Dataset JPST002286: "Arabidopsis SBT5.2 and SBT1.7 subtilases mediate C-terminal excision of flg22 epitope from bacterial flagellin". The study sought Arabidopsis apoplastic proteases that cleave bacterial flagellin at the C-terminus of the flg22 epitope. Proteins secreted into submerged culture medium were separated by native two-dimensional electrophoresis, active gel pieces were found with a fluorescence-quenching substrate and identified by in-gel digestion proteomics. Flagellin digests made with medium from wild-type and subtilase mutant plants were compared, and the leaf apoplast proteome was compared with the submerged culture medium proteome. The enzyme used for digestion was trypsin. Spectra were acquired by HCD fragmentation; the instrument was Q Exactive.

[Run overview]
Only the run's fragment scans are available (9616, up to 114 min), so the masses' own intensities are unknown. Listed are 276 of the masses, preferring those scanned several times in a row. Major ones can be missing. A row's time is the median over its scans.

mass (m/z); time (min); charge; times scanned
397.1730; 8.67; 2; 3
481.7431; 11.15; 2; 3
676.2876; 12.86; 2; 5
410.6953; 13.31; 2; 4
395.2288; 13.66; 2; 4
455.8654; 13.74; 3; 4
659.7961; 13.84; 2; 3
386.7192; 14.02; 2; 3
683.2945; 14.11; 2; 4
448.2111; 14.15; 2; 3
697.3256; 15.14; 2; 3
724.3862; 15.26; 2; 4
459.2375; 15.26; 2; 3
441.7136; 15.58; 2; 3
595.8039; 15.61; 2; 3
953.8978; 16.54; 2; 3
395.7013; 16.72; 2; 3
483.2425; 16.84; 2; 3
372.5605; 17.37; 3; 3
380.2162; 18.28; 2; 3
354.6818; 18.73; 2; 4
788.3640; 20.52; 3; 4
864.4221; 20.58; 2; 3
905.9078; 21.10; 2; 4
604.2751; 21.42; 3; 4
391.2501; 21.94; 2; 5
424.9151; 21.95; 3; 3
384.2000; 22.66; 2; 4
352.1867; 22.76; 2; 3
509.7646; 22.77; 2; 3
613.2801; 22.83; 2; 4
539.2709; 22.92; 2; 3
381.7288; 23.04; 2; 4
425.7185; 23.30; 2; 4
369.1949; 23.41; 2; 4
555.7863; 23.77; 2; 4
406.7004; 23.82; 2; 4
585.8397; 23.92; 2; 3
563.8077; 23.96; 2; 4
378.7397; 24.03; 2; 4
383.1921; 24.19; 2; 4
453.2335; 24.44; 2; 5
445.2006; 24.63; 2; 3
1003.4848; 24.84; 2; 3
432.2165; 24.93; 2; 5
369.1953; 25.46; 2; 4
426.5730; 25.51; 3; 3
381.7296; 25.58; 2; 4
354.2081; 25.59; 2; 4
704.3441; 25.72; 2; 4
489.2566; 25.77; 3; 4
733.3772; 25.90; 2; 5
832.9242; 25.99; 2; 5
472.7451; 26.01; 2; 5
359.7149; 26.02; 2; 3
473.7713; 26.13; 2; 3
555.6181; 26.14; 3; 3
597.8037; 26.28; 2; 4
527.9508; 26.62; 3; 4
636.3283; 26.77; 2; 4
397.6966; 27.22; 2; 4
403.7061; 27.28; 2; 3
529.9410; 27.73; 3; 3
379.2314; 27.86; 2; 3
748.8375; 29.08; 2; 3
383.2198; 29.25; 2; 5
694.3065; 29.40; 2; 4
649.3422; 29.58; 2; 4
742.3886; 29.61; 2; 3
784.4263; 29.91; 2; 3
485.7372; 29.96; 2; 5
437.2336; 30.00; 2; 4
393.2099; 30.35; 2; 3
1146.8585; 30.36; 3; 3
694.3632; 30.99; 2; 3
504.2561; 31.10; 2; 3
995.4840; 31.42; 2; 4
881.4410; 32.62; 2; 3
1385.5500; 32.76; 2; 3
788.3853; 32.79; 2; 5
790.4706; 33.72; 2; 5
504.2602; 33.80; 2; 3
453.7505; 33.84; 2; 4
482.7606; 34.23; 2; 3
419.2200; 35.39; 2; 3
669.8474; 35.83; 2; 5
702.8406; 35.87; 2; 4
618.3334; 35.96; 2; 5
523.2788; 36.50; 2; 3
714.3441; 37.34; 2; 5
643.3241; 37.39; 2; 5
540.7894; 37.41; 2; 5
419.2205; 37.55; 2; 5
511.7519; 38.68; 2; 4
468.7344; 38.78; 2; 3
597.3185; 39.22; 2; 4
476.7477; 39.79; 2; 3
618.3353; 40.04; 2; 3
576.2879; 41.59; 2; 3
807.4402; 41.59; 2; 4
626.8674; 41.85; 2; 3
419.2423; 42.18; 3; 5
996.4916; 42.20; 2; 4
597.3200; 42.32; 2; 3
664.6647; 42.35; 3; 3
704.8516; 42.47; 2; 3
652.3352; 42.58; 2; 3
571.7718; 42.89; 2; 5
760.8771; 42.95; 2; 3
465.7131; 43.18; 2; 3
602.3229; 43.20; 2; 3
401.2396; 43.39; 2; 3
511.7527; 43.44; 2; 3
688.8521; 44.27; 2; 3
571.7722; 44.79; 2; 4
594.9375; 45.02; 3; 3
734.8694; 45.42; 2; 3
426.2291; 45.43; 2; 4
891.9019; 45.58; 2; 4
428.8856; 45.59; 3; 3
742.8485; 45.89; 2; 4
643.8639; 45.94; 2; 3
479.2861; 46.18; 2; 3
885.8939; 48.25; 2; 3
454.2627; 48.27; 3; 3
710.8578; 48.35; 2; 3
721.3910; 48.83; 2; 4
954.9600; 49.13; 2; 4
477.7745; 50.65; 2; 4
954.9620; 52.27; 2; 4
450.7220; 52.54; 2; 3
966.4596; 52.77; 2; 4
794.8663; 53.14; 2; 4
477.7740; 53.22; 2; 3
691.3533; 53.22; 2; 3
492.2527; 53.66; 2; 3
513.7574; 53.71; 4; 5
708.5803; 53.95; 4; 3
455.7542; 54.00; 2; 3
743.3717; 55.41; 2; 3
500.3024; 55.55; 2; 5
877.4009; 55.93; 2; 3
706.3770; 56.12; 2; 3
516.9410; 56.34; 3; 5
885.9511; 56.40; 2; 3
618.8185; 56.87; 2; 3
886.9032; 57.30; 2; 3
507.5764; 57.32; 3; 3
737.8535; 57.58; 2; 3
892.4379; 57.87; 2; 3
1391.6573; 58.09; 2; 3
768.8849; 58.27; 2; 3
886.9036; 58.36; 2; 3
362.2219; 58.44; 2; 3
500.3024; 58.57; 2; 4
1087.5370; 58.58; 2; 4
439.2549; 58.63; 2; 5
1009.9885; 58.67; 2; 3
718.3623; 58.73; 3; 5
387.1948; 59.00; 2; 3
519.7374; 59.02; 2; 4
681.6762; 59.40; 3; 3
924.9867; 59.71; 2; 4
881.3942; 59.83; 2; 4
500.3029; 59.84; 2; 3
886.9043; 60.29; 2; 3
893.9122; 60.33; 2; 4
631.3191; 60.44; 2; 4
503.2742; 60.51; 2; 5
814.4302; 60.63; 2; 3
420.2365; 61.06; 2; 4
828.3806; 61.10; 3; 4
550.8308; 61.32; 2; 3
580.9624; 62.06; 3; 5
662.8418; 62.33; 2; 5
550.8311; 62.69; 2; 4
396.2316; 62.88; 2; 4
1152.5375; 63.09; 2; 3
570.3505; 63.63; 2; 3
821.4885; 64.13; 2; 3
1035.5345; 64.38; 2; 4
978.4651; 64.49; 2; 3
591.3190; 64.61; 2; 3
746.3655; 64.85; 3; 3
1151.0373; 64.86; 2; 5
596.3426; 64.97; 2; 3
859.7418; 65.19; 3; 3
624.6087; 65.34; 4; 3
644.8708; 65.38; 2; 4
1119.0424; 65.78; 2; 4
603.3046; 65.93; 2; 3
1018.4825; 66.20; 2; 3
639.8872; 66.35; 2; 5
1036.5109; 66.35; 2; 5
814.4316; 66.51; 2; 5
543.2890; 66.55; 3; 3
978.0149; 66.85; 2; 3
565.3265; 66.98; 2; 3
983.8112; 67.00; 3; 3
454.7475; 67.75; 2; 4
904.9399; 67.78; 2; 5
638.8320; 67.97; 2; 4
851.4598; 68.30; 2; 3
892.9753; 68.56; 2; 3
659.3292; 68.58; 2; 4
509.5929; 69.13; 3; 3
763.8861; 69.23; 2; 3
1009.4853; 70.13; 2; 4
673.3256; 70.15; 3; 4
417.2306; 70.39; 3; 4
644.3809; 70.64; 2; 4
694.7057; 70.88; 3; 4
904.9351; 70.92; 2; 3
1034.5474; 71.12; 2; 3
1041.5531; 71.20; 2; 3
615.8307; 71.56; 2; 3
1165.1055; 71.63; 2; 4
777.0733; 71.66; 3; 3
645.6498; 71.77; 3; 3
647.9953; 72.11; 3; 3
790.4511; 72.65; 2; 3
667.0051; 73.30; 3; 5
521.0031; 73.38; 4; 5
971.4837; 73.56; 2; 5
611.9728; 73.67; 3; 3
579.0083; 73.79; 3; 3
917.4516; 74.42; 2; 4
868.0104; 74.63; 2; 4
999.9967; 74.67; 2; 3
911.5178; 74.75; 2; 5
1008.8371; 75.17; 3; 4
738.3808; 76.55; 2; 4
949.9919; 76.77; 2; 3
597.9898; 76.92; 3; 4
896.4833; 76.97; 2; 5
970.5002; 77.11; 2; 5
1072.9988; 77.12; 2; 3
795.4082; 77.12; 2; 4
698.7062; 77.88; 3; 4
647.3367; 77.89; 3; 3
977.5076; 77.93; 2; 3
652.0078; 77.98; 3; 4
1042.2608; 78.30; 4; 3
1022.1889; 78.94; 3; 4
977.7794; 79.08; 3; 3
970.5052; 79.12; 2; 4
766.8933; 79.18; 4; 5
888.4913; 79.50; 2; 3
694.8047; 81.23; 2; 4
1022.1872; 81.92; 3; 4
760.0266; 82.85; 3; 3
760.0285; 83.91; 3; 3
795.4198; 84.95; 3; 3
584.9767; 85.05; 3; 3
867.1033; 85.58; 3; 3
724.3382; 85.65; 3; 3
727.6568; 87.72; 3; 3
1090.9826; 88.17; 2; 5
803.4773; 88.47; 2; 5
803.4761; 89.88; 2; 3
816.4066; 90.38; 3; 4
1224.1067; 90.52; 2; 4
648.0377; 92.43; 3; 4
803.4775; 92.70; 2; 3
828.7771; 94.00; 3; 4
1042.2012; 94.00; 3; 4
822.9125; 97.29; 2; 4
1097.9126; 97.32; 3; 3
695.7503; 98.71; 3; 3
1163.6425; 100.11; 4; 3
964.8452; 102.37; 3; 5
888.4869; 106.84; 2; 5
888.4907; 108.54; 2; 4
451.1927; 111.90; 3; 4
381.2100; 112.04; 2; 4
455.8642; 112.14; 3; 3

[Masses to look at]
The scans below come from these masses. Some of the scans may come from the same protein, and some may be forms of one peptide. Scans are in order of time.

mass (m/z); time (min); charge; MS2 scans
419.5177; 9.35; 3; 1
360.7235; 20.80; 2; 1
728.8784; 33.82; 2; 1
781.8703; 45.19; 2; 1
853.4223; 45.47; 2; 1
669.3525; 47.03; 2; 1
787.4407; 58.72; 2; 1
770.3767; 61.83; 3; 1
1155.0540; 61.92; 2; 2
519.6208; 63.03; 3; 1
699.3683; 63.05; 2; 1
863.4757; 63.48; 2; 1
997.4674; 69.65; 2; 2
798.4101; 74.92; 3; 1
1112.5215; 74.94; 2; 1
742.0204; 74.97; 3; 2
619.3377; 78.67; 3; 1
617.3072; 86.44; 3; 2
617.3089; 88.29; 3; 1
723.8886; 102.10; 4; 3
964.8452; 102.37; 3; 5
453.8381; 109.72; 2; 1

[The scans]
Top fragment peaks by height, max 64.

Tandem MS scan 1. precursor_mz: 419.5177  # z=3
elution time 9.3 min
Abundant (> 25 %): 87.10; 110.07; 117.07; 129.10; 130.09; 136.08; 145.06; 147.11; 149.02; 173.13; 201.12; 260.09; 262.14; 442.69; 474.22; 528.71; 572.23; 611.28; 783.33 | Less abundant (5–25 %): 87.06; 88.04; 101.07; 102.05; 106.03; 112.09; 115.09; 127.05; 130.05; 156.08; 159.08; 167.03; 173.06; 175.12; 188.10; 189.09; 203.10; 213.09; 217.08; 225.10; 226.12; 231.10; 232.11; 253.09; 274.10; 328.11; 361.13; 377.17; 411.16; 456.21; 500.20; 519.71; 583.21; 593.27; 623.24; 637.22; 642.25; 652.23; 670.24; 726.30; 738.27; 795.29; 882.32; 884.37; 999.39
Candidate: ISGDTGDHPDDK - 99%
Protein: Rhamnogalacturonase A/B/Epimerase-like pectate lyase domain-containing protein (AN1_LOCUS24366, A0A654G773, Arabidopsis thaliana)
Labelled peaks: 88.04 -> Imm-D, 110.07 -> Imm-H, 117.07 -> internal-SG-CO, 127.05 -> internal-SG-H2O, 129.10 -> y1-H2O, 130.09 -> y1-NH3, 145.06 -> internal-SG, 147.11 -> y1, 159.08 -> internal-TG, 173.06 -> internal-GD, 173.13 -> a2, 189.09 -> y3(2+), 201.12 -> b2, 213.09 -> internal-PD, 217.08 -> internal-DT, 225.10 -> internal-DH-CO, 253.09 -> internal-DH, 260.09 -> internal-SGD, 262.14 -> y2, 274.10 -> internal-GDT, 328.11 -> internal-PDD, 361.13 -> internal-SGDT, 377.17 -> y3, 411.16 -> internal-TGDH, 442.69 -> y8(2+), 456.21 -> b5-H2O, 474.22 -> b5, 500.20 -> y9(2+), 519.71 -> y10-H2O(2+), 528.71 -> y10(2+), 572.23 -> y11(2+), 593.27 -> y5-H2O, 611.28 -> y5, 726.30 -> y6, 783.33 -> b8, 884.37 -> y8, 999.39 -> y9

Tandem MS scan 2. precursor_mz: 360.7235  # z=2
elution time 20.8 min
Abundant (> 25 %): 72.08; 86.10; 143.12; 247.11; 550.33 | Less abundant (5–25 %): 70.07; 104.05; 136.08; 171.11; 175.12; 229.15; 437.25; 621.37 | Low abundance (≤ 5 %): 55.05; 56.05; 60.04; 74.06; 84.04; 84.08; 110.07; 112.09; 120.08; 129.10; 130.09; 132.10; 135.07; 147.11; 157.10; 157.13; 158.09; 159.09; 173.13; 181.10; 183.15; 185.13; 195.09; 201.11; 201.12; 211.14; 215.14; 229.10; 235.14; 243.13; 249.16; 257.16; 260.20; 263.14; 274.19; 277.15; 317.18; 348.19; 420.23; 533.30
Candidate: no confident match

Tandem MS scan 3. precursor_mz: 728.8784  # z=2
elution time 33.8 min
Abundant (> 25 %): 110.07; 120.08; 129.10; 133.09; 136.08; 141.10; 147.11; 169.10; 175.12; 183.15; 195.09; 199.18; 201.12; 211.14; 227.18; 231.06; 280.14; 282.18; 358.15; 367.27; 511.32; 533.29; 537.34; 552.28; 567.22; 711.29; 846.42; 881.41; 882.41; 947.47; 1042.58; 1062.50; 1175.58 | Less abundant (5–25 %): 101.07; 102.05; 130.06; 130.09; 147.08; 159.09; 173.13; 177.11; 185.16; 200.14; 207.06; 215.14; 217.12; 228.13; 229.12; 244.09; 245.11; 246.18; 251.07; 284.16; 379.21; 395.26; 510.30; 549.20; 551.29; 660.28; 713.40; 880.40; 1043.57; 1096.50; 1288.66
Candidate: APLIDTPTDTGEVK - 99%
Protein: Serine carboxypeptidase-like 11 (SCPL11, Q2V465, Arabidopsis thaliana)
Labelled peaks: 102.05 -> Imm-E, 129.10 -> y1-H2O, 130.09 -> y1-NH3, 141.10 -> a2, 147.11 -> y1, 169.10 -> b2, 246.18 -> y2, 282.18 -> b3, 367.27 -> a4, 395.26 -> b4, 533.29 -> y5, 846.42 -> y8, 947.47 -> y9, 1062.50 -> y10, 1175.58 -> y11, 1288.66 -> y12

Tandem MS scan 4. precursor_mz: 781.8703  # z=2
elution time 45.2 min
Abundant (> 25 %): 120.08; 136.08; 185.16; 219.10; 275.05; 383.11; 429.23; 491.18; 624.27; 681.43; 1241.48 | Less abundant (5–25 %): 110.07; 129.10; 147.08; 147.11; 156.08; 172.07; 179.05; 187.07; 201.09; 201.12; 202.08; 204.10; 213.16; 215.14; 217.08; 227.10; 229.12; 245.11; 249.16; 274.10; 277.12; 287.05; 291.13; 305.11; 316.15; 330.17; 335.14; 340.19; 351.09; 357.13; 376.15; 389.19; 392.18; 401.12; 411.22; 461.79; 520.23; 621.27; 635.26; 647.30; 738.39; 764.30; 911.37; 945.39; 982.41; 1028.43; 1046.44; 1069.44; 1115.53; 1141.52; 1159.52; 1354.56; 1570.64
Candidate: GNYIC[Carbamidomethyl]C[Carbamidomethyl]NPPINLK - 90%
Protein: Serine carboxypeptidase-like 11 (SCPL11, Q2V465, Arabidopsis thaliana)
Labelled peaks: 129.10 -> y1-H2O, 136.08 -> Imm-Y, 147.11 -> y1, 172.07 -> b2, 335.14 -> b3, 681.43 -> y6, 1115.53 -> y9

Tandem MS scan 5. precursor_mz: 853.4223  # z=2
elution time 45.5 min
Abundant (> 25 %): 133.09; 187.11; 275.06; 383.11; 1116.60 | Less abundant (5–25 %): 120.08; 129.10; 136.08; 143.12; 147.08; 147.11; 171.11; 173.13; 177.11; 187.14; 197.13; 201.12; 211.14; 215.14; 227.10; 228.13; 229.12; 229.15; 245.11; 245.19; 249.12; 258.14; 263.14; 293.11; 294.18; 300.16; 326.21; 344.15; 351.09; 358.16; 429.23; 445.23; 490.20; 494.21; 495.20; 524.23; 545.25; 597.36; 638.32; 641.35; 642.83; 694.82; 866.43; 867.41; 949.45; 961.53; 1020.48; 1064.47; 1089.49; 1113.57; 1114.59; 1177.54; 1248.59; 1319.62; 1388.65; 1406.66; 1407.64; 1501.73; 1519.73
Candidate: IGEPGQTHEDLAASLPA - 99%
Protein: Actin-depolymerizing factor 3 (ADF3, Q9ZSK4, Arabidopsis thaliana)
Labelled peaks: 143.12 -> a2, 171.11 -> b2, 187.11 -> y2, 300.16 -> b3, 358.16 -> internal-EDL, 694.82 -> b14-H2O(2+), 949.45 -> b9, 1064.47 -> b10, 1177.54 -> b11, 1248.59 -> b12, 1319.62 -> b13, 1388.65 -> b14-H2O, 1406.66 -> b14, 1501.73 -> b15-H2O, 1519.73 -> b15

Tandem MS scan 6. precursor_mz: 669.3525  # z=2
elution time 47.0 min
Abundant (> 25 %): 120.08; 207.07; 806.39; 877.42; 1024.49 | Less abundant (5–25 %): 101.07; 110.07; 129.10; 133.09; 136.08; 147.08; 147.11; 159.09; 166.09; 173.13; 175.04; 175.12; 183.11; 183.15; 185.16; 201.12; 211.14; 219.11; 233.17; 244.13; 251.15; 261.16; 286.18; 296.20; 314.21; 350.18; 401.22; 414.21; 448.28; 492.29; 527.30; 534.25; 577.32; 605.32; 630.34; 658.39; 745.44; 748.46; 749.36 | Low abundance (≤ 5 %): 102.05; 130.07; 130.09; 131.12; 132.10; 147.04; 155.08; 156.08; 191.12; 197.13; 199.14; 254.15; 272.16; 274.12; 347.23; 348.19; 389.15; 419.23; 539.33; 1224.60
Candidate: LSIFAGGDETTVK - 99%
Protein: Probable 3-hydroxyisobutyrate dehydrogenase-like 1, mitochondrial (At4g29120, Q9SZE1, Arabidopsis thaliana)
Labelled peaks: 102.05 -> Imm-E, 120.08 -> Imm-F, 129.10 -> y1-H2O, 130.09 -> y1-NH3, 147.11 -> y1, 173.13 -> a2, 183.11 -> b2-H2O, 201.12 -> b2, 296.20 -> b3-H2O, 314.21 -> b3, 347.23 -> y3, 348.19 -> internal-SIF, 419.23 -> internal-SIFA, 448.28 -> y4, 577.32 -> y5, 749.36 -> y7, 806.39 -> y8, 877.42 -> y9, 1024.49 -> y10, 1224.60 -> y12

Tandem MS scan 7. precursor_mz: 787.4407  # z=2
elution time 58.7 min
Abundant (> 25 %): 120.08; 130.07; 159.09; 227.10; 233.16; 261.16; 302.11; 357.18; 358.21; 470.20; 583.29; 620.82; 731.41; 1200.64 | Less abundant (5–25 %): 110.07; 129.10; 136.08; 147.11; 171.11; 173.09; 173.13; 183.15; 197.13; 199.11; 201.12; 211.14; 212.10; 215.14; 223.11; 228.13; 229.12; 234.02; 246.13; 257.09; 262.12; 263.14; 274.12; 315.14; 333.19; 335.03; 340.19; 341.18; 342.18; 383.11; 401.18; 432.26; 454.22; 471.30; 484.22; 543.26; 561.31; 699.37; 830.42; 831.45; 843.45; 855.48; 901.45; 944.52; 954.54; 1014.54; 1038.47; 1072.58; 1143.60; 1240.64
Candidate: FLIGAQNVPYLPNK - 99%
Protein: Glucan endo-1,3-beta-glucosidase 8 (At1g64760, Q6NKW9, Arabidopsis thaliana)
Labelled peaks: 120.08 -> Imm-F, 129.10 -> y1-H2O, 136.08 -> Imm-Y, 147.11 -> y1, 233.16 -> a2, 261.16 -> b2, 341.18 -> y3-NH3, 342.18 -> internal-QNV, 358.21 -> y3, 471.30 -> y4, 731.41 -> y6, 944.52 -> y8, 1072.58 -> y9, 1143.60 -> y10, 1200.64 -> y11

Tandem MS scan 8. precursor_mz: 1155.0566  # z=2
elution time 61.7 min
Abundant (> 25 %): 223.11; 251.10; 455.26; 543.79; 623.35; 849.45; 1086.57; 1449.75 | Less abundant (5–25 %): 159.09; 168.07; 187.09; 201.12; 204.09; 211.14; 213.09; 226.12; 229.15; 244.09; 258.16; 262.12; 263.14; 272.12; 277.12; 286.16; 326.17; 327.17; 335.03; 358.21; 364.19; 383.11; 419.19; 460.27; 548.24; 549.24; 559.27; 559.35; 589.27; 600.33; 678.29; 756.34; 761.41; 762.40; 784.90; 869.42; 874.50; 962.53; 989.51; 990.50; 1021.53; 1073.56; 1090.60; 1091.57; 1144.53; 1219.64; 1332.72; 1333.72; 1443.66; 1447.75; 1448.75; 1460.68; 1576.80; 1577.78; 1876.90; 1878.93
Candidate: VWFGNEEDLEQLPEPAPPNK - 99%
Protein: Nucleic acid-binding, OB-fold-like protein (F24G16.250, Q9M1X8, Arabidopsis thaliana)
Labelled peaks: 159.09 -> Imm-W, 258.16 -> a2, 286.16 -> b2, 358.21 -> y3, 455.26 -> y4, 623.35 -> y6, 849.45 -> y8, 962.53 -> y9, 1073.56 -> y10-NH3, 1090.60 -> y10, 1219.64 -> y11, 1332.72 -> y12, 1333.72 -> y12+i, 1443.66 -> b12-NH3, 1447.75 -> y13, 1448.75 -> y13+i, 1460.68 -> b12, 1576.80 -> y14, 1876.90 -> y17

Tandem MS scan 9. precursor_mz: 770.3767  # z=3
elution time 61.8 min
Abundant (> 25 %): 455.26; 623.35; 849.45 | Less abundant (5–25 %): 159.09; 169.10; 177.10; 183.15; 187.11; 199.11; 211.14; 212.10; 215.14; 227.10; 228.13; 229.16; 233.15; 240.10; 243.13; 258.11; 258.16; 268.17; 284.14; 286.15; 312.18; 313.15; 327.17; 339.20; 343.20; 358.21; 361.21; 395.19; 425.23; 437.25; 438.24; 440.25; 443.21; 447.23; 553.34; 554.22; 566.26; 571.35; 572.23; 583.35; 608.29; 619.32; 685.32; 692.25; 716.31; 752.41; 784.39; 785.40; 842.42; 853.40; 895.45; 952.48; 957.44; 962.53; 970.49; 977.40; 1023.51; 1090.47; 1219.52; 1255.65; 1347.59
Same neutral mass as scan 8, in a different charge state and at about the same time. Recurring here: that scan's b2, y3, y4, y6, y8 and y9.
Candidate: VWFGNEEDLEQLPEPAPPNK - 99%
Protein: Nucleic acid-binding, OB-fold-like protein (F24G16.250, Q9M1X8, Arabidopsis thaliana)
Labelled peaks: 159.09 -> Imm-W, 169.10 -> internal-PA, 183.15 -> internal-LP-CO, 199.11 -> internal-PE-CO, 211.14 -> internal-LP, 212.10 -> internal-PN, 215.14 -> internal-LE-CO, 227.10 -> internal-PE, 228.13 -> y4(2+), 240.10 -> internal-EQ-H2O, 243.13 -> internal-LE, 258.11 -> internal-EQ, 258.16 -> a2, 286.15 -> b2, 312.18 -> y6(2+), 339.20 -> internal-QLP, 358.21 -> y3, 395.19 -> internal-PEPA, 425.23 -> y8(2+), 437.25 -> y4-H2O, 438.24 -> y4-NH3, 455.26 -> y4, 623.35 -> y6, 716.31 -> b6-NH3, 849.45 -> y8, 962.53 -> y9, 977.40 -> b8, 1090.47 -> b9, 1219.52 -> b10, 1347.59 -> b11

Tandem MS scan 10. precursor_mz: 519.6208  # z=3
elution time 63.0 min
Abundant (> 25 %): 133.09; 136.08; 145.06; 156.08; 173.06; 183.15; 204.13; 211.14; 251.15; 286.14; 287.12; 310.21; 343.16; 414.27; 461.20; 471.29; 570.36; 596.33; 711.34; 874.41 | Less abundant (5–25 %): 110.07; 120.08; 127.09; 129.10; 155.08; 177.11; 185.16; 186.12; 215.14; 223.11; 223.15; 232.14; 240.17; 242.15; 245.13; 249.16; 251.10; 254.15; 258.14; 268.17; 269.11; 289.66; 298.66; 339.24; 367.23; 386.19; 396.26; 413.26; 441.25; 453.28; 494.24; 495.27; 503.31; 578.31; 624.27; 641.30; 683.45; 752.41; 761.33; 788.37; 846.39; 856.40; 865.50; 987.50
Candidate: HLPFTDYLVGPIGK - 99%
Protein: Glutathione S-transferase F9 (GSTF9, O80852, Arabidopsis thaliana)
Labelled peaks: 110.07 -> Imm-H, 120.08 -> Imm-F, 127.09 -> internal-GP-CO, 129.10 -> y1-H2O, 136.08 -> Imm-Y, 155.08 -> internal-GP, 183.15 -> internal-LP-CO, 186.12 -> y2-H2O, 204.13 -> y2, 211.14 -> internal-LP, 223.15 -> a2, 245.13 -> internal-PF, 251.15 -> b2, 254.15 -> internal-VGP, 268.17 -> internal-GPI, 289.66 -> b5-H2O(2+), 298.66 -> b5(2+), 367.23 -> internal-LVGP, 396.26 -> y4-H2O, 414.27 -> y4, 461.20 -> internal-PFTD, 471.29 -> y5, 495.27 -> b4, 570.36 -> y6, 578.31 -> b5-H2O, 596.33 -> b5, 624.27 -> internal-PFTDY, 683.45 -> y7, 711.34 -> b6, 856.40 -> b7-H2O, 874.41 -> b7, 987.50 -> b8

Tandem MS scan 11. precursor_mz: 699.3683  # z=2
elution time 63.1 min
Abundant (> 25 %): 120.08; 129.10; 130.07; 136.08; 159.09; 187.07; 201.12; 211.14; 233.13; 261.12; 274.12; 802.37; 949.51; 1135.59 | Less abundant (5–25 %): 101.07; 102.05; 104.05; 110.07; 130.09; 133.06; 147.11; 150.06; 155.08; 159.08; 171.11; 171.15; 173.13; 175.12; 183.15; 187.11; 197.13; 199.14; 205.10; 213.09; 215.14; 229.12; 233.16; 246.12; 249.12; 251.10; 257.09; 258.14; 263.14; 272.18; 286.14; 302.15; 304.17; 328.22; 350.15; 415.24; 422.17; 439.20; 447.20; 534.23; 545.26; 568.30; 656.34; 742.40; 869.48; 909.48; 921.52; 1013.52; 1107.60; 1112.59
Candidate: GEVVDRPPVWLM - 99%
Protein: Uroporphyrinogen decarboxylase 2, chloroplastic (HEME2, O22886, Arabidopsis thaliana)
Labelled peaks: 102.05 -> Imm-E, 104.05 -> Imm-M, 150.06 -> y1, 159.08 -> a2, 159.09 -> Imm-W, 187.07 -> b2, 258.14 -> a3, 263.14 -> y2, 286.14 -> b3, 568.30 -> b10(2+), 656.34 -> b6, 742.40 -> y6, 921.52 -> a9, 949.51 -> b9, 1013.52 -> y8, 1107.60 -> a10, 1112.59 -> y9, 1135.59 -> b10

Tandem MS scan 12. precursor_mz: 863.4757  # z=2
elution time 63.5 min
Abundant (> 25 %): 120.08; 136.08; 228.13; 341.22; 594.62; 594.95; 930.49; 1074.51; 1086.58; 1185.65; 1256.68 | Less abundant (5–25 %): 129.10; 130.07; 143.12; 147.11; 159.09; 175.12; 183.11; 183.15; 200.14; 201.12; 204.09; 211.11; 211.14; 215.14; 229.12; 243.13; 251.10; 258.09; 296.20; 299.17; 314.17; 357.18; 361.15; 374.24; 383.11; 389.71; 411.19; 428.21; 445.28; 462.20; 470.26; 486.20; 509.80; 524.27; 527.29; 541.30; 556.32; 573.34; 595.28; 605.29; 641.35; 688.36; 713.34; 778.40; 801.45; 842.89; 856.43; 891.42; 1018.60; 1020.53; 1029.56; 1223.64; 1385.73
Candidate: LNLEAVGVELDQAGAVK - 99%
Protein: Glutathione reductase, cytosolic (At3g24170, P48641, Arabidopsis thaliana)
Labelled peaks: 129.10 -> y1-H2O, 147.11 -> y1, 200.14 -> a2, 201.12 -> internal-VE-CO, 211.11 -> b2-NH3, 215.14 -> internal-LE-CO, 228.13 -> b2, 229.12 -> internal-VE, 243.13 -> internal-LE, 299.17 -> internal-AGAV, 314.17 -> internal-LEA, 341.22 -> b3, 357.18 -> internal-NLE, 374.24 -> y4, 428.21 -> internal-NLEA, 445.28 -> y5, 470.26 -> b4, 524.27 -> b5-NH3, 541.30 -> b5, 556.32 -> y6-NH3, 573.34 -> y6, 688.36 -> y7, 801.45 -> y8, 930.49 -> y9, 1029.56 -> y10, 1086.58 -> y11, 1185.65 -> y12, 1256.68 -> y13, 1385.73 -> y14

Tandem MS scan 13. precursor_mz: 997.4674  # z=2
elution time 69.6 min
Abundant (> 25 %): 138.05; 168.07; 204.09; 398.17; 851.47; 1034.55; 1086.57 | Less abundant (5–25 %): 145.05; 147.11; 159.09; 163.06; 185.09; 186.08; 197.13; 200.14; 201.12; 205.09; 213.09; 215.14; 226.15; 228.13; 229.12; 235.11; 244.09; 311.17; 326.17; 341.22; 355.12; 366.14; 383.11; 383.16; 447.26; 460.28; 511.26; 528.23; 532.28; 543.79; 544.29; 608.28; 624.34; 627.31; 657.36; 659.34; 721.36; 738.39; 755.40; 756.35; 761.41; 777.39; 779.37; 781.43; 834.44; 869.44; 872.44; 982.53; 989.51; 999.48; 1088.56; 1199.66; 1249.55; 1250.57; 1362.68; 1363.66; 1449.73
Candidate: QDQFLLDDFPEAGEIEK - 90%
Protein: UDP-glycosyltransferase 92A1 (UGT92A1, Q9LXV0, Arabidopsis thaliana)
Labelled peaks: 147.11 -> y1, 244.09 -> b2, 355.12 -> b3-NH3, 872.44 -> y8, 1249.55 -> y11

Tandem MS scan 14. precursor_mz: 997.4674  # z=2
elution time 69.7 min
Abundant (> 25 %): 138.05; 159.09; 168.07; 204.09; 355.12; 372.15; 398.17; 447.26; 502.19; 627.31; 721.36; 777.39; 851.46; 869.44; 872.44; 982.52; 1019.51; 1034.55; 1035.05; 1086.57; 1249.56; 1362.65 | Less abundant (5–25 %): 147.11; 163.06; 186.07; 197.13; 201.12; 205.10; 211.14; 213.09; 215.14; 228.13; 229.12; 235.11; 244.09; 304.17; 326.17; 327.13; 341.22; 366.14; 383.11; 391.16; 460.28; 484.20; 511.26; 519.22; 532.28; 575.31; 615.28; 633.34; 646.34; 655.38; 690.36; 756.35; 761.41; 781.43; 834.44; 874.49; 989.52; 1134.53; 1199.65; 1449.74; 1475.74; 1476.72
Same precursor as scan 13 and at about the same time. Shared peaks include that scan's b2, y1, y8 and y11.
Candidate: QDQFLLDDFPEAGEIEK - 90%
Protein: UDP-glycosyltransferase 92A1 (UGT92A1, Q9LXV0, Arabidopsis thaliana)
Labelled peaks: 147.11 -> y1, 244.09 -> b2, 355.12 -> b3-NH3, 372.15 -> b3, 391.16 -> internal-DQF, 502.19 -> b4-NH3, 519.22 -> b4, 575.31 -> y5, 615.28 -> b5-NH3, 646.34 -> y6, 872.44 -> y8, 1019.51 -> y9, 1134.53 -> y10, 1249.56 -> y11, 1362.65 -> y12, 1475.74 -> y13

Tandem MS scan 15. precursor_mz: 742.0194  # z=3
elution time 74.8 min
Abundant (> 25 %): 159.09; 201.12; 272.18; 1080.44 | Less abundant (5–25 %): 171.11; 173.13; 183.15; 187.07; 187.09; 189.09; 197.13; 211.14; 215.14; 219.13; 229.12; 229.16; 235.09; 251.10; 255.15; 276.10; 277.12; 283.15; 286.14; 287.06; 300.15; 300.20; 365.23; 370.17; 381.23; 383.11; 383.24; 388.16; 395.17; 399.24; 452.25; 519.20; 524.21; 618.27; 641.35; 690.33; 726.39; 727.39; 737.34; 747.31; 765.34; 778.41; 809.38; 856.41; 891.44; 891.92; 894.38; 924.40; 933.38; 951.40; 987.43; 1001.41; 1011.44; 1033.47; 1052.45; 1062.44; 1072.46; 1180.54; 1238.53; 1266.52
Candidate: DLGINDEVMLLSDGNGEFTGK - 90%
Protein: Peroxiredoxin-2E, chloroplastic (PRXIIE, Q949U7, Arabidopsis thaliana)
Labelled peaks: 201.12 -> a2, 229.12 -> b2, 286.14 -> b3, 452.25 -> y4, 809.38 -> y8, 856.41 -> b8, 924.40 -> y9, 1011.44 -> y10

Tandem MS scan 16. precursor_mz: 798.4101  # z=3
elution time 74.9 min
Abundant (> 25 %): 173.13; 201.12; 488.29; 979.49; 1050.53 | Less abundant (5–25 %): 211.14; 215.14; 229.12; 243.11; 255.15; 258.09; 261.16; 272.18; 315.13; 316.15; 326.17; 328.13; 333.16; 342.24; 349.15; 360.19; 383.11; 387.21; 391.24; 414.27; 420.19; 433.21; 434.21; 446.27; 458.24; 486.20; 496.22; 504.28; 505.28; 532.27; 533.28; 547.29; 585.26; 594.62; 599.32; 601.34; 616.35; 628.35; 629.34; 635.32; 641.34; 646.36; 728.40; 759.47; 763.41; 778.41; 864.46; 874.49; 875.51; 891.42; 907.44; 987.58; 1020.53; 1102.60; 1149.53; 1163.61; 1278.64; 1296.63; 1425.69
Candidate: LTFNAVVNQQDLADTFQPPFK - 99%
Protein: Beta-D-xylosidase 3 (BXL3, Q9LXD6, Arabidopsis thaliana)
Labelled peaks: 215.14 -> b2, 333.16 -> internal-FNA, 391.24 -> y3, 434.21 -> internal-TFNA, 458.24 -> b4-H2O, 486.20 -> internal-NQQD, 488.29 -> y4, 547.29 -> b5, 599.32 -> y5-NH3, 616.35 -> y5, 628.35 -> b6-H2O, 629.34 -> b6-NH3, 646.36 -> b6, 728.40 -> b7-NH3, 763.41 -> y6, 864.46 -> y7, 979.49 -> y8, 1050.53 -> y9, 1163.61 -> y10, 1278.64 -> y11

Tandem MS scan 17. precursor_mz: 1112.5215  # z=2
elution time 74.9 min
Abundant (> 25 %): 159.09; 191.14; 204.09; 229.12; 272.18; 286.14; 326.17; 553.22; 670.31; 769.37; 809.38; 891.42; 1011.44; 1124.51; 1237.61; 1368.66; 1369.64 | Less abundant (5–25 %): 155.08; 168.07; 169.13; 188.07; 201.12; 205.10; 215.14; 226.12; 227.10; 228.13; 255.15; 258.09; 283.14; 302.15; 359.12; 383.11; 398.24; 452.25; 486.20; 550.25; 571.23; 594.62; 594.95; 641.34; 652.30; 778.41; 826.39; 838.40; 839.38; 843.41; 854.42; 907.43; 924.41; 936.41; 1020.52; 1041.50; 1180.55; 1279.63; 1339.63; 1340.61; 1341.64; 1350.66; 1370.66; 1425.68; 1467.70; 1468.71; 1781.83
The same neutral mass as scan 15, at another charge and at about the same time. Recurring here: scan 15's b2, b3, y4, y8, y9 and y10.
Candidate: DLGINDEVMLLSDGNGEFTGK - 99%
Protein: Peroxiredoxin-2E, chloroplastic (PRXIIE, Q949U7, Arabidopsis thaliana)
Labelled peaks: 201.12 -> a2, 229.12 -> b2, 286.14 -> b3, 359.12 -> internal-NDE, 398.24 -> internal-LGIN, 452.25 -> y4, 809.38 -> y8, 838.40 -> b8-H2O, 839.38 -> b8-NH3, 924.41 -> y9, 1011.44 -> y10, 1124.51 -> y11, 1237.61 -> y12, 1350.66 -> y13-H2O, 1368.66 -> y13, 1467.70 -> y14, 1468.71 -> y14+i

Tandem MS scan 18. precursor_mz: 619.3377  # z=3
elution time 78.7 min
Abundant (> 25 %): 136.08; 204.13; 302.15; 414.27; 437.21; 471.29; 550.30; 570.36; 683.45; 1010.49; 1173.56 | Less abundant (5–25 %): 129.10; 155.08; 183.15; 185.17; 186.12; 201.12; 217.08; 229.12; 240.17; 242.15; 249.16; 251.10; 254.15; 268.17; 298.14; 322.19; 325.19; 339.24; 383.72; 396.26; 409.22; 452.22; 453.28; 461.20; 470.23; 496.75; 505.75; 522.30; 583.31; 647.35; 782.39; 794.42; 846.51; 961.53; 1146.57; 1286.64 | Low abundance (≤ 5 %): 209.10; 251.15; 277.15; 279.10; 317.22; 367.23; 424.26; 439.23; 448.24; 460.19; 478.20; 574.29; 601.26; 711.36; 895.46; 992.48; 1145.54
Relative to scan 10, this peptide measures about 299.15 Da heavier. Recurring here: that scan's y2, y4, y5, y6 and y7. Moved by the same mass, divided by the ion's charge: that scan's b2 to 550.30 (b5 here), b4 to 794.42 (b7 here), b5 to 895.46 (b8 here), b5(2+) to 448.24 (b8(2+) here), b6 to 1010.49 (b9 here).
Candidate: DLAHLPFTDYLVGPIGK - 99%
Protein: Glutathione S-transferase F9 (GSTF9, O80852, Arabidopsis thaliana)
Labelled peaks: 129.10 -> y1-H2O, 136.08 -> Imm-Y, 155.08 -> internal-GP, 186.12 -> y2-H2O, 201.12 -> a2, 204.13 -> y2, 209.10 -> internal-AH, 217.08 -> internal-TD, 229.12 -> b2, 249.16 -> internal-YL-CO, 251.10 -> internal-DY-CO, 251.15 -> internal-HL, 254.15 -> internal-VGP, 268.17 -> internal-GPI, 277.15 -> internal-YL, 279.10 -> internal-DY, 317.22 -> y3, 322.19 -> internal-LAH, 325.19 -> internal-GPIG, 367.23 -> internal-LVGP, 396.26 -> y4-H2O, 409.22 -> a4, 414.27 -> y4, 437.21 -> b4, 439.23 -> b8-H2O(2+), 448.24 -> b8(2+), 461.20 -> internal-PFTD, 471.29 -> y5, 496.75 -> b9-H2O(2+), 505.75 -> b9(2+), 522.30 -> a5, 550.30 -> b5, 570.36 -> y6, 647.35 -> b6, 683.45 -> y7, 794.42 -> b7, 846.51 -> y8, 895.46 -> b8, 961.53 -> y9, 992.48 -> b9-H2O, 1010.49 -> b9, 1173.56 -> b10, 1286.64 -> b11

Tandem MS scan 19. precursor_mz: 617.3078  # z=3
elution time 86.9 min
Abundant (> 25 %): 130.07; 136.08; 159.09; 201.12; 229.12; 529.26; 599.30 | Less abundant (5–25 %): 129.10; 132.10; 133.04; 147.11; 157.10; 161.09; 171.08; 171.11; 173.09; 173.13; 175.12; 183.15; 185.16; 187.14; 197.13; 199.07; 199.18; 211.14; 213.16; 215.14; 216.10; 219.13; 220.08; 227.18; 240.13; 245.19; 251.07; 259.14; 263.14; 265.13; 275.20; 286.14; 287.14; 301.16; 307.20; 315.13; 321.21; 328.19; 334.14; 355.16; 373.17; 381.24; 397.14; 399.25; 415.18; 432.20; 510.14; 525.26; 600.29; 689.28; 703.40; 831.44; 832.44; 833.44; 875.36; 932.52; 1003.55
Candidate: LIVIDFTATWC[Carbamidomethyl]PPC[Carbamidomethyl]R selected as M+1 - 90%
Protein: Thioredoxin H3 (TRX3, Q42403, Arabidopsis thaliana)
Labelled peaks: 133.04 -> Imm-C(cam), 159.09 -> Imm-W, 175.12 -> y1, 199.18 -> a2, 227.18 -> b2, 265.13 -> y4(2+), 328.19 -> internal-VID, 415.18 -> y3-NH3, 432.20 -> y3, 529.26 -> y4, 689.28 -> y5, 875.36 -> y6

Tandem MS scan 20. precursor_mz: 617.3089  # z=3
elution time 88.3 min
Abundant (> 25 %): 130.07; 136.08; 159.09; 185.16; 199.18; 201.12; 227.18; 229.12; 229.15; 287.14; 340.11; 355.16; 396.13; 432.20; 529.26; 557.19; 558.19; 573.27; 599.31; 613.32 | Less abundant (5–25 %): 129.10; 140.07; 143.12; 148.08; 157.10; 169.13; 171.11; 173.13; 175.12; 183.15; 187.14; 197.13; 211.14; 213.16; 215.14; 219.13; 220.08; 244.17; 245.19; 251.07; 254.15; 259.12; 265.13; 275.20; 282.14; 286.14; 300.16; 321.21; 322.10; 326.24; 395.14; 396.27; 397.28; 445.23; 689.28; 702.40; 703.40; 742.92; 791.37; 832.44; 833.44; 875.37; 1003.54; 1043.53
Candidate: LIVIDFTATWC[Carbamidomethyl]PPC[Carbamidomethyl]R selected as M+1 - 99%
Protein: Thioredoxin H3 (TRX3, Q42403, Arabidopsis thaliana)
Labelled peaks: 159.09 -> Imm-W, 175.12 -> y1, 199.18 -> a2, 227.18 -> b2, 265.13 -> y4(2+), 326.24 -> b3, 432.20 -> y3, 529.26 -> y4, 689.28 -> y5, 875.37 -> y6

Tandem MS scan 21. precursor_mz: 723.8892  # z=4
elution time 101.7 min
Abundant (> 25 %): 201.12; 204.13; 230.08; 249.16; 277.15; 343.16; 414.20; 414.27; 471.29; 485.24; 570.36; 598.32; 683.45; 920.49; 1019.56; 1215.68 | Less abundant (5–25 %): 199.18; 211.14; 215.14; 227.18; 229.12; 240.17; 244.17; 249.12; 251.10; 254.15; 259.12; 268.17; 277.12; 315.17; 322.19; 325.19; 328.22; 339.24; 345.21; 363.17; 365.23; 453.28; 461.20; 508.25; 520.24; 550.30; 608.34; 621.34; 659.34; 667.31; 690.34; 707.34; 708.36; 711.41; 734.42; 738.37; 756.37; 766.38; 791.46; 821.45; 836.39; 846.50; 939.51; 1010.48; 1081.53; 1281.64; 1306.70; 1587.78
Compared with scan 18, the neutral mass is about 1036.54 Da heavier. The peaks in common include that scan's y2, y4, y5, y6, y7 and y8.
Candidate: YLAGDFVSLADLAHLPFTDYLVGPIGK - 90%
Protein: Glutathione S-transferase F9 (GSTF9, O80852, Arabidopsis thaliana)
Labelled peaks: 204.13 -> y2, 249.16 -> a2, 254.15 -> internal-VGP, 268.17 -> internal-GPI, 277.15 -> b2, 322.19 -> internal-LAH, 325.19 -> internal-GPIG, 414.27 -> y4, 461.20 -> internal-PFTD, 471.29 -> y5, 520.24 -> b5, 570.36 -> y6, 667.31 -> b6, 683.45 -> y7, 766.38 -> b7, 846.50 -> y8, 1306.70 -> y12

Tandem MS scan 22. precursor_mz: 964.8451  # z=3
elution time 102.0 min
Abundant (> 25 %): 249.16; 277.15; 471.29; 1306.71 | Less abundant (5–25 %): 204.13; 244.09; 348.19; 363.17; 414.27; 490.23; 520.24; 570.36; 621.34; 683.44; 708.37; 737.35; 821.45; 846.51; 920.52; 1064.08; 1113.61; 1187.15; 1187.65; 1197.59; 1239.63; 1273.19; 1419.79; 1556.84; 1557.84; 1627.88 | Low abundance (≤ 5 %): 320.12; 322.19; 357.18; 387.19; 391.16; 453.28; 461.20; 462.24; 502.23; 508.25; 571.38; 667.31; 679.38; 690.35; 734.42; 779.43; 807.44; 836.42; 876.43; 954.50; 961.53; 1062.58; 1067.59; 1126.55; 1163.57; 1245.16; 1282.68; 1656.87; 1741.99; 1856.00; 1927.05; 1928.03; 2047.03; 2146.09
Same neutral mass as scan 21, at another charge and at about the same time. The peaks in common include that scan's b6, y2, y4, y5, y6, y7, y8 and y12.
Candidate: YLAGDFVSLADLAHLPFTDYLVGPIGK - 99%
Protein: Glutathione S-transferase F9 (GSTF9, O80852, Arabidopsis thaliana)
Labelled peaks: 204.13 -> y2, 244.09 -> internal-AGD, 249.16 -> a2, 277.15 -> b2, 320.12 -> internal-GDF, 322.19 -> internal-LAH, 348.19 -> b3, 357.18 -> internal-LAGD, 387.19 -> internal-SLAD, 391.16 -> internal-AGDF, 414.27 -> y4, 461.20 -> internal-PFTD, 471.29 -> y5, 502.23 -> b5-H2O, 520.24 -> b5, 570.36 -> y6, 667.31 -> b6, 683.44 -> y7, 737.35 -> internal-PFTDYL, 846.51 -> y8, 961.53 -> y9, 1062.58 -> y10, 1064.08 -> y20(2+), 1113.61 -> y21(2+), 1187.15 -> y22(2+), 1187.65 -> y22(2+)+i, 1273.19 -> y24(2+), 1306.71 -> y12, 1419.79 -> y13, 1556.84 -> y14, 1557.84 -> y14+i, 1627.88 -> y15, 1856.00 -> y17, 1927.05 -> y18, 2047.03 -> b19

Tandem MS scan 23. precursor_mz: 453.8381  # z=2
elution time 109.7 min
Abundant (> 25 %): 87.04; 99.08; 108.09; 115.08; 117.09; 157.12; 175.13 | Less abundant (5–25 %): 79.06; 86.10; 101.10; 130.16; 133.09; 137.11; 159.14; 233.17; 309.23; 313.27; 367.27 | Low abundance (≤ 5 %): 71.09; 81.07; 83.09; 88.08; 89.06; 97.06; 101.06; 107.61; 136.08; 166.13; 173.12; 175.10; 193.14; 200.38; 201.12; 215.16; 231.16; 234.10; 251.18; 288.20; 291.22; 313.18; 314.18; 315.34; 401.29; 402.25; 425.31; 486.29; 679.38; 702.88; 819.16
Candidate: unassigned

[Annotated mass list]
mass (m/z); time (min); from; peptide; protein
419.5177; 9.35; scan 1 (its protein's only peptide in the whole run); ISGDTGDHPDDK; Rhamnogalacturonase A/B/Epimerase-like pectate lyase domain-containing protein (A0A654G773) (rests on one peptide)
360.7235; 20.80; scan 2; unknown; -
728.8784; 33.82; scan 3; APLIDTPTDTGEVK; SCPL11
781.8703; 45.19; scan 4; GNYIC[Carbamidomethyl]C[Carbamidomethyl]NPPINLK; SCPL11
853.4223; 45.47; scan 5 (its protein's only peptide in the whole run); IGEPGQTHEDLAASLPA; ADF3 (rests on one peptide)
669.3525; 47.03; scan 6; LSIFAGGDETTVK; At4g29120
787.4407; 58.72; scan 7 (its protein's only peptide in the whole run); FLIGAQNVPYLPNK; At1g64760 (rests on one peptide)
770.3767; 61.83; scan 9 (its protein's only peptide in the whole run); VWFGNEEDLEQLPEPAPPNK; F24G16.250 (rests on one peptide)
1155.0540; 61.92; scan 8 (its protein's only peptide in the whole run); VWFGNEEDLEQLPEPAPPNK; F24G16.250 (rests on one peptide)
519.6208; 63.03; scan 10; HLPFTDYLVGPIGK; GSTF9
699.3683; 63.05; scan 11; GEVVDRPPVWLM; HEME2
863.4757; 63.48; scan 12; LNLEAVGVELDQAGAVK; At3g24170
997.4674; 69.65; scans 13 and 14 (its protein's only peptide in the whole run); QDQFLLDDFPEAGEIEK; UGT92A1 (rests on one peptide)
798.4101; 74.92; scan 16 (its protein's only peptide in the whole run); LTFNAVVNQQDLADTFQPPFK; BXL3 (rests on one peptide)
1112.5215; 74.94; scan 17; DLGINDEVMLLSDGNGEFTGK; PRXIIE
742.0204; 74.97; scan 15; DLGINDEVMLLSDGNGEFTGK; PRXIIE
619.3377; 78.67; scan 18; DLAHLPFTDYLVGPIGK; GSTF9
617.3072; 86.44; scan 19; LIVIDFTATWC[Carbamidomethyl]PPC[Carbamidomethyl]R selected as M+1; TRX3
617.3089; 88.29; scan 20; LIVIDFTATWC[Carbamidomethyl]PPC[Carbamidomethyl]R selected as M+1; TRX3
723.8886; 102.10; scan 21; YLAGDFVSLADLAHLPFTDYLVGPIGK; GSTF9
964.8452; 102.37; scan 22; YLAGDFVSLADLAHLPFTDYLVGPIGK; GSTF9
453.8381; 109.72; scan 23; unknown; -

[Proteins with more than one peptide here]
- Scans 3 and 4: 2 peptides of Serine carboxypeptidase-like 11 (SCPL11, Q2V465, Arabidopsis thaliana). These scans cover residues 136-149 and 192-204 of its 433 residues.
- Scans 10, 18, 21 and 22: 3 peptides of Glutathione S-transferase F9 (GSTF9, O80852, Arabidopsis thaliana). These scans cover residues 155-181 of its 215 residues.